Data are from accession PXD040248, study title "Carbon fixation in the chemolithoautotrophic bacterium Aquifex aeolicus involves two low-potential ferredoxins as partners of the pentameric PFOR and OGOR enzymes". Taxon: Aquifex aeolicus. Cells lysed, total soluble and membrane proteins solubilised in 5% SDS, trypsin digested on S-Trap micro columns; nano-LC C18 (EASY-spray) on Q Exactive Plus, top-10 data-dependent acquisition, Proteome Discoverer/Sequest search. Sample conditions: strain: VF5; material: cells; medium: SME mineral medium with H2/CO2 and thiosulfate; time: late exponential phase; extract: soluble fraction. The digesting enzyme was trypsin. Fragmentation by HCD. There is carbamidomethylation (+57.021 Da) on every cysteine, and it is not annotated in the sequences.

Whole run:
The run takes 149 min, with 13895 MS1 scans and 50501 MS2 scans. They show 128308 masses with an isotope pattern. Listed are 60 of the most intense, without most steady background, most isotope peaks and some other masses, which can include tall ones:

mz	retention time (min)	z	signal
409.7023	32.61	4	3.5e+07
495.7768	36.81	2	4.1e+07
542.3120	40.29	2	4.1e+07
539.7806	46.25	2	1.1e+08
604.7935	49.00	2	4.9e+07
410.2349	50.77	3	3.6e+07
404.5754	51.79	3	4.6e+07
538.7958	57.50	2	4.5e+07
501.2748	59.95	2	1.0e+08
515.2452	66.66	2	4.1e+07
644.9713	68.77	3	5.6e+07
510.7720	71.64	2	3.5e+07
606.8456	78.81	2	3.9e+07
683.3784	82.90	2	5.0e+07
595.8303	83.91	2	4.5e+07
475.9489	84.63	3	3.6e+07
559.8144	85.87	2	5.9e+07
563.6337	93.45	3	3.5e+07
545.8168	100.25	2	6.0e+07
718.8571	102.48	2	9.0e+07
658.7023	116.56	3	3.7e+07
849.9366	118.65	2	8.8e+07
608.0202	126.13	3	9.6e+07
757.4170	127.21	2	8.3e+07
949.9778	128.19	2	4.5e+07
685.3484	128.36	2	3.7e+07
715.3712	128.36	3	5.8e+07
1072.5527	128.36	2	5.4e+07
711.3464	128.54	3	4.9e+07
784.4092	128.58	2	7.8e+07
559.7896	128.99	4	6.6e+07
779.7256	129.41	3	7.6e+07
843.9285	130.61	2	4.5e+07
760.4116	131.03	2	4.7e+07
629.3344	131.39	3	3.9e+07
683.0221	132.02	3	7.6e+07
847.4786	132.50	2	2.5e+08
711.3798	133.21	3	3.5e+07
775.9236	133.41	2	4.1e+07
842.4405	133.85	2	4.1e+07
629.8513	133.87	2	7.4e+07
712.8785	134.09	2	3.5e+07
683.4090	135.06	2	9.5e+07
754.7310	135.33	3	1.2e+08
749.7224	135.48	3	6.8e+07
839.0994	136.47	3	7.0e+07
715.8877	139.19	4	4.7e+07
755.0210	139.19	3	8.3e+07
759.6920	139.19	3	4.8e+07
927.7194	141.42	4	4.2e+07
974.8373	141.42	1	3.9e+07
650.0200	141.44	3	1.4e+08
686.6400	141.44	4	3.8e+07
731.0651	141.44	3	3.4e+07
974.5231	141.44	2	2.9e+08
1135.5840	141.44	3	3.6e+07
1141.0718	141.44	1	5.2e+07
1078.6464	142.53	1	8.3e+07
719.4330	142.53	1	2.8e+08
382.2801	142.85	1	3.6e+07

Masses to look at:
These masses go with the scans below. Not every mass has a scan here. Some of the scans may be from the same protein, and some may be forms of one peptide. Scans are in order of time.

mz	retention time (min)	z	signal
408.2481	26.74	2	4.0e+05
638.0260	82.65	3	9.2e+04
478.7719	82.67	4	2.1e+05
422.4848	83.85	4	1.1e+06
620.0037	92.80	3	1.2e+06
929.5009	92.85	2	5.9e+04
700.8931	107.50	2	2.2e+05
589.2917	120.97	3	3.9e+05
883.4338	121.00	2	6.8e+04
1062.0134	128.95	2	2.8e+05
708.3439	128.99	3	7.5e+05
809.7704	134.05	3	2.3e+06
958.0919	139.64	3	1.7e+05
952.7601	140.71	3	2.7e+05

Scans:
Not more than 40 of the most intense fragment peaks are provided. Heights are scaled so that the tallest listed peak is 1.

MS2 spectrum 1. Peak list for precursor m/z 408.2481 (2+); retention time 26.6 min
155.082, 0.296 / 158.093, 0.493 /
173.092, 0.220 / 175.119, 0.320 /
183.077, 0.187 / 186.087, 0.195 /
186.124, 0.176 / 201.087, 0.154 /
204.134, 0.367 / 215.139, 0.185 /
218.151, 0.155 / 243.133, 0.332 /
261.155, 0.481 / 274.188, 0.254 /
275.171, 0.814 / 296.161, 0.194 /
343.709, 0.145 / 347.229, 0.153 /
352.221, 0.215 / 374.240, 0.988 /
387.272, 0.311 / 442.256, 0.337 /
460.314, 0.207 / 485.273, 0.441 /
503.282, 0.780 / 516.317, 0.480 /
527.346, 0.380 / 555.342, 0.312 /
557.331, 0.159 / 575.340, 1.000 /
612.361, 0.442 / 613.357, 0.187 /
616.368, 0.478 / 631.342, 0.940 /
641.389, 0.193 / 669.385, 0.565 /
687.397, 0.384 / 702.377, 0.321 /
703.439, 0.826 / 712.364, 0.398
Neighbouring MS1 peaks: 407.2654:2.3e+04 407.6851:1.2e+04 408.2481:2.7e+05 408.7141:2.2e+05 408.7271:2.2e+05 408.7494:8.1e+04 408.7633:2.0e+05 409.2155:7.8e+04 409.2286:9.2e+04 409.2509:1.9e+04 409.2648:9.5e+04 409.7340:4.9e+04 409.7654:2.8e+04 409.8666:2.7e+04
Interpreted peaks:
y2 +GK 204.134
y3 +G 261.155
y4 +I 374.240
b3 +RVW 442.256
b4 +I 555.342
b5 +G 612.361
b6 +G 669.385
y2-H2O 186.124
a4 527.346
a6 641.389
Ranking:
- RVWIGGK (95%)
From: Sulfur oxidation protein SoxB (soxB, O67671)
Probable co-eluting peptide: IKDISIK (2+, m/z 408.76): y3 347.229, y4 460.314, b5 557.331, y5 575.340, y6 703.439

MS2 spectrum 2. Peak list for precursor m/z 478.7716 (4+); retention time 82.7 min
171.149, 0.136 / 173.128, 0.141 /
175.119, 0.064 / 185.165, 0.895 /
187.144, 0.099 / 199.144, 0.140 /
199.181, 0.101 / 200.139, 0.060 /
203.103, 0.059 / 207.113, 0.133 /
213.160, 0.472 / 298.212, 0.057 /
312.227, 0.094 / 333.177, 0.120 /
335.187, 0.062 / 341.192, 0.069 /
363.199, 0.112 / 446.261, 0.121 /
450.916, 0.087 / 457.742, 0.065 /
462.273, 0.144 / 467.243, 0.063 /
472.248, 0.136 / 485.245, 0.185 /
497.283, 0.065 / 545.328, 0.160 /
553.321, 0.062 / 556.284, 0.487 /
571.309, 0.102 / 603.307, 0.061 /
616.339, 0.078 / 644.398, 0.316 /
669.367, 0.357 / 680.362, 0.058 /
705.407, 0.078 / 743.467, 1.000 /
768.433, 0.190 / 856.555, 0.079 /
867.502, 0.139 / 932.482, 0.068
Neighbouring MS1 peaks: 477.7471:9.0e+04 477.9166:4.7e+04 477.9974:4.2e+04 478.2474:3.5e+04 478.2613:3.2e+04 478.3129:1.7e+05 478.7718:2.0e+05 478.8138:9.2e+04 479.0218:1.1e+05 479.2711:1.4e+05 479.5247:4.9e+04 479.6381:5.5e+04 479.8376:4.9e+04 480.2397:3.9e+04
Interpreted peaks:
y3 +HGK 341.192
y5 +GS 485.245
y6 +A 556.284
y7 +I 669.367
y7++ 335.187
y8 +V 768.433
y9 +V 867.502
b3 +AYK 363.199
b4 +V 462.273
b6 +PG 616.339
b9 +TNT 932.482
b9-H2O++ 457.742
b14-H2O++ 705.407
a2 207.113
internal-IVV 312.227
Ranking:
- AYKVPGTNTIVVIAGSHGK (99%)
From: Sulfur oxidation protein SoxB (soxB, O67671)

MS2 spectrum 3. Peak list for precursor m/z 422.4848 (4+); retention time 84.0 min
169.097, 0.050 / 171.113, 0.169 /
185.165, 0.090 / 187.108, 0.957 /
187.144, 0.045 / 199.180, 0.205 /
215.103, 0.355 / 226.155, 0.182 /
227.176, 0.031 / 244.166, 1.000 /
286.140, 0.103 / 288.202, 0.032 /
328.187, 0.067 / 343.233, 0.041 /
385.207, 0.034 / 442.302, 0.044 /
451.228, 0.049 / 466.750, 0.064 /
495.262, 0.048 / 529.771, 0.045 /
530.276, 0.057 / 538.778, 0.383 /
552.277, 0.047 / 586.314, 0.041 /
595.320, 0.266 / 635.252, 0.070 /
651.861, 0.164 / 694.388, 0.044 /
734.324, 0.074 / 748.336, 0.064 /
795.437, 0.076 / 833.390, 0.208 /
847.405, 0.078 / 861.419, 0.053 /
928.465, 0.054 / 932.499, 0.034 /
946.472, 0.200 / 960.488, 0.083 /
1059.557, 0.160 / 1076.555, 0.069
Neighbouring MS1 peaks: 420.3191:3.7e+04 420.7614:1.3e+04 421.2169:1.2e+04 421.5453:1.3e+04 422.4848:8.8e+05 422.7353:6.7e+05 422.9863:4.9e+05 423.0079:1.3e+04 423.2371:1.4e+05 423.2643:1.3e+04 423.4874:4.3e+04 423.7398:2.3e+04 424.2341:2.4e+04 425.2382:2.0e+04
Interpreted peaks:
y2 +PK 244.166
y3 +V 343.233
y4 +V 442.302
y6 +HD 694.388
y7 +T 795.437
y8 +H 932.499
y8++ 466.750
y9++ +G 495.262
y10 +S 1076.555
y10++ 538.778
y11++ +I 595.320
y12++ +I 651.861
b2 +GI 171.113
b3 +D 286.140
b4 +V 385.207
y2-H2O 226.155
y10-H2O++ 529.771
y11-H2O++ 586.314
internal-DV-CO 187.108
internal-II-CO 199.180
internal-DV 215.103
internal-II 227.176
internal-IDV 328.187
internal-HDVV 451.228
y10-H2O++ iso1 530.276
Ranking:
- GIDVIISGHTHDVVPK (99%)
From: Sulfur oxidation protein SoxB (soxB, O67671)

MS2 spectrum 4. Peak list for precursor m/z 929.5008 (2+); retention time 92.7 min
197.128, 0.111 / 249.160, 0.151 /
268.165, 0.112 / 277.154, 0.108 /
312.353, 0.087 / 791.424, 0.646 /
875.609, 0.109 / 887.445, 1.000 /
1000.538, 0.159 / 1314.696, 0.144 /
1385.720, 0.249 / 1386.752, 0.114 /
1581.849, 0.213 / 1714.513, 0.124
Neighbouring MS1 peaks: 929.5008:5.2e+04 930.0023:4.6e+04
Interpreted peaks:
y8 887.445
y9 +I 1000.538
y12 +SNL 1314.696
y13 +A 1385.720
y15 +PV 1581.849
y15++ 791.424
b2 +LY 277.154
a2 249.160
internal-PV 197.128
internal-PVA 268.165
Ranking:
- LYPVASNLIPADKEAEK (90%)
From: Sulfur oxidation protein SoxB (soxB, O67671)

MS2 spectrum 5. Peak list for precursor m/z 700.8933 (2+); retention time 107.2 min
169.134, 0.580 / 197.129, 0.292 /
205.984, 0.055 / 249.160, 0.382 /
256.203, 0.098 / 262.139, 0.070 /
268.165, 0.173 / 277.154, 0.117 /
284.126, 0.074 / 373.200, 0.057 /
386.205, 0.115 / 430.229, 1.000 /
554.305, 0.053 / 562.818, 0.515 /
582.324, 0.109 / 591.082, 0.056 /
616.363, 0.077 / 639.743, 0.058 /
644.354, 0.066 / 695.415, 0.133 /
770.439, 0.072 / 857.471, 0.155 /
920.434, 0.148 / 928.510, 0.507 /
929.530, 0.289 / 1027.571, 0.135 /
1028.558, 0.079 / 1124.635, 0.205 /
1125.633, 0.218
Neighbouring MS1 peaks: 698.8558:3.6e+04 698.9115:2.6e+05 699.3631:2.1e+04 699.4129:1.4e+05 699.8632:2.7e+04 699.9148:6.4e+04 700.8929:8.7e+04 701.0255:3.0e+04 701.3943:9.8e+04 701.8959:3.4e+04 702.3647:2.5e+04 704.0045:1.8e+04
Relative to scan 4, this peptide measures about 457.22 Da lighter. Shared peaks include that scan's b2. Moved by the same mass, divided by the ion's charge: that scan's y8 to 430.229 (y4 here), y12 to 857.471 (y8 here), y13 to 928.510 (y9 here), y15 to 1124.635 (y11 here), y15++ to 562.818 (y11++ here).
Interpreted peaks:
y2 +DK 262.139
y4 +PA 430.229
y7 +NLI 770.439
y8 +S 857.471
y9 +A 928.510
y10 +V 1027.571
y11 +P 1124.635
y11++ 562.818
y12++ +Y 644.354
b2 +LY 277.154
y11-NH3++ 554.305
a2 249.160
internal-PV-CO 169.134
internal-PV 197.129
internal-PVA 268.165
internal-PAD 284.126
internal-ASNL 386.205
internal-PVASNL 582.324
y11 iso1 1125.633
Ranking:
- LYPVASNLIPADK (99%)
From: Sulfur oxidation protein SoxB (soxB, O67671)

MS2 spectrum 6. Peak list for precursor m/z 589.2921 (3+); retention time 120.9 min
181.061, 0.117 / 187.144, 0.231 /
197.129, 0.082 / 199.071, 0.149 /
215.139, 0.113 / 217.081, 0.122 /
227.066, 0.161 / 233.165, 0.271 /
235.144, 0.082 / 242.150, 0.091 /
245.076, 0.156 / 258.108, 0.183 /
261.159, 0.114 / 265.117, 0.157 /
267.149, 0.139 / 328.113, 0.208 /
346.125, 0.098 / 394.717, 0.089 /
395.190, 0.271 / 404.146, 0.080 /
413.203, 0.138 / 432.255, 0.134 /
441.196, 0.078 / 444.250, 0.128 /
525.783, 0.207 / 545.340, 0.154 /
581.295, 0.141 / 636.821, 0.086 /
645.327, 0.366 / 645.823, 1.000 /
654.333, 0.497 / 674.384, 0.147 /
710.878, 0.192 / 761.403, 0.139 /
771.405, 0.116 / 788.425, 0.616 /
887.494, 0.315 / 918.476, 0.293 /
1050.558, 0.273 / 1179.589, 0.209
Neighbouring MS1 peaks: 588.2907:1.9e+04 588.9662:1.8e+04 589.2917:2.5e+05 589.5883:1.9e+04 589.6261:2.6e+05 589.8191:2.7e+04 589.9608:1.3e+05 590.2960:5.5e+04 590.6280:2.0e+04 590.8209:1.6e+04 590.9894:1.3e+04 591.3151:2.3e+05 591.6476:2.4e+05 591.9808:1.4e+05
Interpreted peaks:
y3 +REK 432.255
y4 +L 545.340
y5 +E 674.384
y6 +N 788.425
y6++ 394.717
y7 +V 887.494
y7++ 444.250
y8 +Y 1050.558
y8++ 525.783
y10++ +QE 654.333
y11++ +L 710.878
y12++ +T 761.403
b2 +ED 245.076
b3 +T 346.125
y6-NH3 771.405
y9-H2O++ 581.295
y10-H2O++ 645.327
y10-NH3++ 645.823
b2-H2O 227.066
b3-H2O 328.113
b4-H2O 441.196
a2 217.081
internal-TL-CO 187.144
internal-TL-H2O 197.129
internal-TL 215.139
internal-LQ 242.150
internal-QE 258.108
Ranking:
- EDTLQEYVNELREK (99%)
From: Sulfur oxidation protein SoxB (soxB, O67671)

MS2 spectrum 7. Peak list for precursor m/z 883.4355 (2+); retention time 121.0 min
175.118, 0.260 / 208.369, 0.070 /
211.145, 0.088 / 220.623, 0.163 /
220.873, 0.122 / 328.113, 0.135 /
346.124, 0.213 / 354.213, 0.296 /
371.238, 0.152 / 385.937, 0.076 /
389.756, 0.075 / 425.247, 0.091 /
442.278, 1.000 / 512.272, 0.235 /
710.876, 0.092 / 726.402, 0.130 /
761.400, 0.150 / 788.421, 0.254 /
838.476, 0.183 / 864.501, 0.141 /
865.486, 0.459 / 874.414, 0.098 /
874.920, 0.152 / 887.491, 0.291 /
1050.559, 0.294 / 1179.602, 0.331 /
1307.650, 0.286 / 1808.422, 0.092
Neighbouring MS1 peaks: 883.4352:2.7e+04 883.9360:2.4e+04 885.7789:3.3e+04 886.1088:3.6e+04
The same neutral mass as scan 6, in a different charge state and at about the same time. Recurring here: scan 6's b3, y6, y7, y8, y11++ and y12++.
Interpreted peaks:
y6 788.421
y7 +V 887.491
y8 +Y 1050.559
y9 +E 1179.602
y10 +Q 1307.650
y11++ +L 710.876
y12++ +T 761.400
b3 +EDT 346.124
b3-H2O 328.113
precursor-NH3++ 874.920
Ranking:
- EDTLQEYVNELREK (99%)
From: Sulfur oxidation protein SoxB (soxB, O67671)

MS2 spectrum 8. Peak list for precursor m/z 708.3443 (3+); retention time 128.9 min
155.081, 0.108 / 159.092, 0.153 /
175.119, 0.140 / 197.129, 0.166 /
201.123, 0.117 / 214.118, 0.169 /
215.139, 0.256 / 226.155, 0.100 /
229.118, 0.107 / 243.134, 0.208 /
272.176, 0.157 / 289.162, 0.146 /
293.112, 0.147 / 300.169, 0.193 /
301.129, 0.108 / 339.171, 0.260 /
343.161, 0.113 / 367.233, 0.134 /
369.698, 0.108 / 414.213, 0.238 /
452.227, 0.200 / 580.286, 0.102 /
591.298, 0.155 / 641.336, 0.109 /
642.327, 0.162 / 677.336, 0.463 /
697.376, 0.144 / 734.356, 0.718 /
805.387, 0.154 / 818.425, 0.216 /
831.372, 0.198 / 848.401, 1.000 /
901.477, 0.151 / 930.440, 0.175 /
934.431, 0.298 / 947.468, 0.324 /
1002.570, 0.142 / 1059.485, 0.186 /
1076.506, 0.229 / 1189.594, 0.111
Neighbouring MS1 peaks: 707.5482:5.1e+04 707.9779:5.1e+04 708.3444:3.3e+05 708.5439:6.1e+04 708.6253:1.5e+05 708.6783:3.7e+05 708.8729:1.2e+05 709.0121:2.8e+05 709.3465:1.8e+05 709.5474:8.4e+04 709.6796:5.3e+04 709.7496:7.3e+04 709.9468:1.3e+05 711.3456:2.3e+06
Interpreted peaks:
y1 +R 175.119
y2 +N 289.162
y3 +Y 452.227
y4 +Q 580.286
y5 +P 677.336
y5++ 339.171
y6 +G 734.356
y7 +N 848.401
y8 +V 947.468
y9 +E 1076.506
y10 +I 1189.594
b2 +IW 300.169
b3 +N 414.213
b5 +VE 642.327
b6 +Y 805.387
b7 +E 934.431
y7-NH3 831.372
y8-NH3 930.440
y9-NH3 1059.485
a2 272.176
internal-GP 155.081
internal-VE-CO 201.123
internal-NV 214.118
internal-EI-CO 215.139
internal-VE 229.118
internal-EI 243.134
internal-EY 293.112
internal-WN 301.129
internal-NVE 343.161
imm. W 159.092
Ranking:
- IWNVEYEIEVNGPQYNR (98%)
From: Sulfur oxidation protein SoxB (soxB, O67671)

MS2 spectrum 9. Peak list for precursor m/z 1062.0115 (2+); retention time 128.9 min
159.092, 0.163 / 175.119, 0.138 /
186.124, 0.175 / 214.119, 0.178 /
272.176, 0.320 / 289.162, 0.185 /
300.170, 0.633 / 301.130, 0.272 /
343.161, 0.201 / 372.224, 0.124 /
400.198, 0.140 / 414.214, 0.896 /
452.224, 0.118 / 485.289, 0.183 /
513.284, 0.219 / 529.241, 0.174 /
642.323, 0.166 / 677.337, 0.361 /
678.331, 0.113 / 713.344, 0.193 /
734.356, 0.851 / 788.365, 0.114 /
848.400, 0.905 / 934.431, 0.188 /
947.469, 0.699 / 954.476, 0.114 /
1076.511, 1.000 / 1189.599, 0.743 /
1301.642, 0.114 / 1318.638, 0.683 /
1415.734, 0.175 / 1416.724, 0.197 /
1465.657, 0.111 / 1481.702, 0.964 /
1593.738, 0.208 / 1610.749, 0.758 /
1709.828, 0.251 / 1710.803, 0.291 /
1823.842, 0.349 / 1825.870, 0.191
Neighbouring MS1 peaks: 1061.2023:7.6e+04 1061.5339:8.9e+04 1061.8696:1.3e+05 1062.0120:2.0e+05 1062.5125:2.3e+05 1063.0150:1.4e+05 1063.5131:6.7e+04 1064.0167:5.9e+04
Same neutral mass as scan 8, at another charge and at about the same time. The peaks in common include that scan's y2, y3, y5, y6, y7, y8, y9 and y10.
Interpreted peaks:
y1 +R 175.119
y2 +N 289.162
y3 +Y 452.224
y5 +PQ 677.337
y6 +G 734.356
y7 +N 848.400
y8 +V 947.469
y9 +E 1076.511
y10 +I 1189.599
y11 +E 1318.638
y12 +Y 1481.702
y13 +E 1610.749
y14 +V 1709.828
y15 +N 1823.842
b2 +IW 300.170
b3 +N 414.214
b4 +V 513.284
b5 +E 642.323
b7 +YE 934.431
b6-NH3 788.365
a2 272.176
a4 485.289
internal-NV-CO 186.124
internal-NV 214.119
internal-WN 301.130
internal-NVE 343.161
internal-WNV 400.198
internal-WNVE 529.241
imm. W 159.092
Ranking:
- IWNVEYEIEVNGPQYNR (98%)
From: Sulfur oxidation protein SoxB (soxB, O67671)

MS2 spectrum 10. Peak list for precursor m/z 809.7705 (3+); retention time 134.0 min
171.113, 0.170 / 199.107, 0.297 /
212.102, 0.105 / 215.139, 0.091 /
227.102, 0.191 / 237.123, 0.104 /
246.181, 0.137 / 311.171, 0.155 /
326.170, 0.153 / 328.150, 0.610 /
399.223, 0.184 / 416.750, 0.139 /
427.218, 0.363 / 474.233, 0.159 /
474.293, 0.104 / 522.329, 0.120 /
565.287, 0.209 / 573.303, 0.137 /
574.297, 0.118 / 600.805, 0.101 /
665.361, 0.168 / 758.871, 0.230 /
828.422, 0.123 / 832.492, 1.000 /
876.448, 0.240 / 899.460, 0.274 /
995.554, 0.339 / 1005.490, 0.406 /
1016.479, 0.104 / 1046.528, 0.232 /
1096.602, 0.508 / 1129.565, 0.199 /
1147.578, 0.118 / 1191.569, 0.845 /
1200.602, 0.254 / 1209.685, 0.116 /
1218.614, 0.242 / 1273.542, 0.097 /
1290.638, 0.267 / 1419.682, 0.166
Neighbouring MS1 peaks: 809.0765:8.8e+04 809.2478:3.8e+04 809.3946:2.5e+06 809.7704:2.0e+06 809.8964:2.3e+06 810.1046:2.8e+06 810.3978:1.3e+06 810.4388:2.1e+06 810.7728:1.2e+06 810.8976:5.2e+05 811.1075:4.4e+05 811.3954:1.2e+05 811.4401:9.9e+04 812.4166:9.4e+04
Interpreted peaks:
y4 522.329
y7 +PNV 832.492
y7++ 416.750
y8 +Y 995.554
y9 +T 1096.602
y10 +I 1209.685
b2 +IT 215.139
b6 665.361
b7 +Y 828.422
b8 +A 899.460
b9 +F 1046.528
b10 +T 1147.578
b10++ 574.297
b11 +A 1218.614
b10-H2O 1129.565
b10-H2O++ 565.287
b11-H2O 1200.602
b11-H2O++ 600.805
internal-PN 212.102
internal-PNV 311.171
internal-YPNV 474.233
internal-PNVYV 573.303
Ranking:
- ITVDHVYAFTAITYPNVYVLK (99%)
From: Sulfur oxidation protein SoxB (soxB, O67671)
Probable co-eluting peptide: TPEVWECLEEVVK (2+, m/z 809.39): b2 199.107, y2 246.181, b3 328.150, b4 427.218, y4 474.293, y7 876.448, y8 1005.490, y9 1191.569, b10 1273.542, y10 1290.638, y11 1419.682

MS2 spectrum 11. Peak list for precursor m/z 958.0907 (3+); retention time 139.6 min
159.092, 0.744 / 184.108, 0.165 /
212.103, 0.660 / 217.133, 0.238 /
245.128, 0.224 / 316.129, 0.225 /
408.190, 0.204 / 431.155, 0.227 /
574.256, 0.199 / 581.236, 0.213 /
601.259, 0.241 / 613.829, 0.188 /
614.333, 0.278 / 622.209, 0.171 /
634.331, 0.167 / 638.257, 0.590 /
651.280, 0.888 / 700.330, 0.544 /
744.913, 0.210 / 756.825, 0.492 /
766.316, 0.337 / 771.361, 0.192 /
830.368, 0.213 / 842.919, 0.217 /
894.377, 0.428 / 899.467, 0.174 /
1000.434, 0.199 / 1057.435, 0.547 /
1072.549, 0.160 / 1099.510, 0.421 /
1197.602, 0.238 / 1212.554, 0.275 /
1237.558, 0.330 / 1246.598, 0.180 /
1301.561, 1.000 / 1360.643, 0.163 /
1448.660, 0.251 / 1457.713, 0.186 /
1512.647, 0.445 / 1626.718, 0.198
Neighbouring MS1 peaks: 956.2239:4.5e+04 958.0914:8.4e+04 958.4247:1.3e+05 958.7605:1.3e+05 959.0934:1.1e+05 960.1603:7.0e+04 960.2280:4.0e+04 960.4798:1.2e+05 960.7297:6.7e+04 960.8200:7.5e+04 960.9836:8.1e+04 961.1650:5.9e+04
Interpreted peaks:
y5 581.236
y6 +G 638.257
y7 +Q 766.316
y8 +Q 894.377
y9 +Y 1057.435
y11 +PF 1301.561
y11++ 651.280
y13 +PN 1512.647
y13++ 756.825
y14 +N 1626.718
b5 601.259
b6 +V 700.330
b7 +A 771.361
b9 +DN 1000.434
b10 +V 1099.510
b11 +F 1246.598
b12 +N 1360.643
y2-NH3 245.128
y6-CH4SO 574.256
y11-CH4SO 1237.558
y13-CH4SO 1448.660
internal-NP-CO 184.108
internal-NP 212.103
internal-WE 316.129
internal-PFY 408.190
internal-WED 431.155
imm. W 159.092
Ranking:
- AVWEDVADNVFNPNPFYQQGGDM(+15.99)SR (99%)
From: Sulfur oxidation protein SoxB (soxB, O67671)

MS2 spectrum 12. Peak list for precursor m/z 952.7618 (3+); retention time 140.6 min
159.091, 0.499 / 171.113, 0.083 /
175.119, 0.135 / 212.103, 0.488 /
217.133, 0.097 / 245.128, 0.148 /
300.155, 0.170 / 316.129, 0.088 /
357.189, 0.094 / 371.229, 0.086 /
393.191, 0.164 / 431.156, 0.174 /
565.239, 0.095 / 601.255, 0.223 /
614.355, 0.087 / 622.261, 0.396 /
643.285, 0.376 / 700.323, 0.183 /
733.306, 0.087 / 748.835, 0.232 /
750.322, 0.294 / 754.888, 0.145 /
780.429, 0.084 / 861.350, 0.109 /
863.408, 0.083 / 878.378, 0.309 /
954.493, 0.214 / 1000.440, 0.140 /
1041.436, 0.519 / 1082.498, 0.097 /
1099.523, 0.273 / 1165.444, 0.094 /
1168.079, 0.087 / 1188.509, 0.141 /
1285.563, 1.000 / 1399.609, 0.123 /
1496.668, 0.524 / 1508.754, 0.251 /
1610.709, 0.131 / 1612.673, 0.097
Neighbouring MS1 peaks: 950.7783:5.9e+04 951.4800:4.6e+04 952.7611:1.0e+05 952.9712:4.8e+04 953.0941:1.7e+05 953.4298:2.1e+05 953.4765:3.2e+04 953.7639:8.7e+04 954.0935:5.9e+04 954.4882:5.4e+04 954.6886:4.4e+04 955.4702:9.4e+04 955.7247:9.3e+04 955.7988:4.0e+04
Against scan 11, the neutral mass is about 15.99 Da lighter. Recurring here: scan 11's b5, b6, b9 and b10. Shifted by that mass: that scan's y5 to 565.239, y6 to 622.261, y7 to 750.322, y8 to 878.378, y9 to 1041.436.
Interpreted peaks:
y1 +R 175.119
y3 +MS 393.191
y5 +GD 565.239
y6 +G 622.261
y7 +Q 750.322
y8 +Q 878.378
y9 +Y 1041.436
y10 +F 1188.509
y11 +P 1285.563
y11++ 643.285
y12 +N 1399.609
y13 +P 1496.668
y13++ 748.835
y14 +N 1610.709
b2 +AV 171.113
b3 +W 357.189
b5 +ED 601.255
b6 +V 700.323
b9 +ADN 1000.440
b10 +V 1099.523
y2-NH3 245.128
y7-NH3 733.306
y8-NH3 861.350
b10-NH3 1082.498
internal-NP 212.103
internal-WE 316.129
internal-WED 431.156
imm. W 159.091
Ranking:
- AVWEDVADNVFNPNPFYQQGGDMSR (99%)
From: Sulfur oxidation protein SoxB (soxB, O67671)

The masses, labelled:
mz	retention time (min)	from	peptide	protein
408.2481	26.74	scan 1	RVWIGGK	soxB
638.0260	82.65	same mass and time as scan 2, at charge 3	AYKVPGTNTIVVIAGSHGK	soxB
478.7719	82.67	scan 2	AYKVPGTNTIVVIAGSHGK	soxB
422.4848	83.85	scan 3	GIDVIISGHTHDVVPK	soxB
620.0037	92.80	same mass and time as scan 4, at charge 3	LYPVASNLIPADKEAEK	soxB
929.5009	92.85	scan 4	LYPVASNLIPADKEAEK	soxB
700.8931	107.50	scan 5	LYPVASNLIPADK	soxB
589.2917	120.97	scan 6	EDTLQEYVNELREK	soxB
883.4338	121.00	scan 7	EDTLQEYVNELREK	soxB
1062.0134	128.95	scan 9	IWNVEYEIEVNGPQYNR	soxB
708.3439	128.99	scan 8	IWNVEYEIEVNGPQYNR	soxB
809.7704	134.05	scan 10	ITVDHVYAFTAITYPNVYVLK	soxB
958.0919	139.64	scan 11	AVWEDVADNVFNPNPFYQQGGDM(+15.99)SR	soxB
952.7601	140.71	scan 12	AVWEDVADNVFNPNPFYQQGGDMSR	soxB

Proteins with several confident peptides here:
- Scans 1, 2, 3, 4, 5, 6, 7, 8, 9, 10, 11 and 12: 9 peptides of Sulfur oxidation protein SoxB (soxB, O67671). These scans cover residues 260-273, 299-333, 354-370, 442-462, 470-511 and 514-520 of its 592 residues.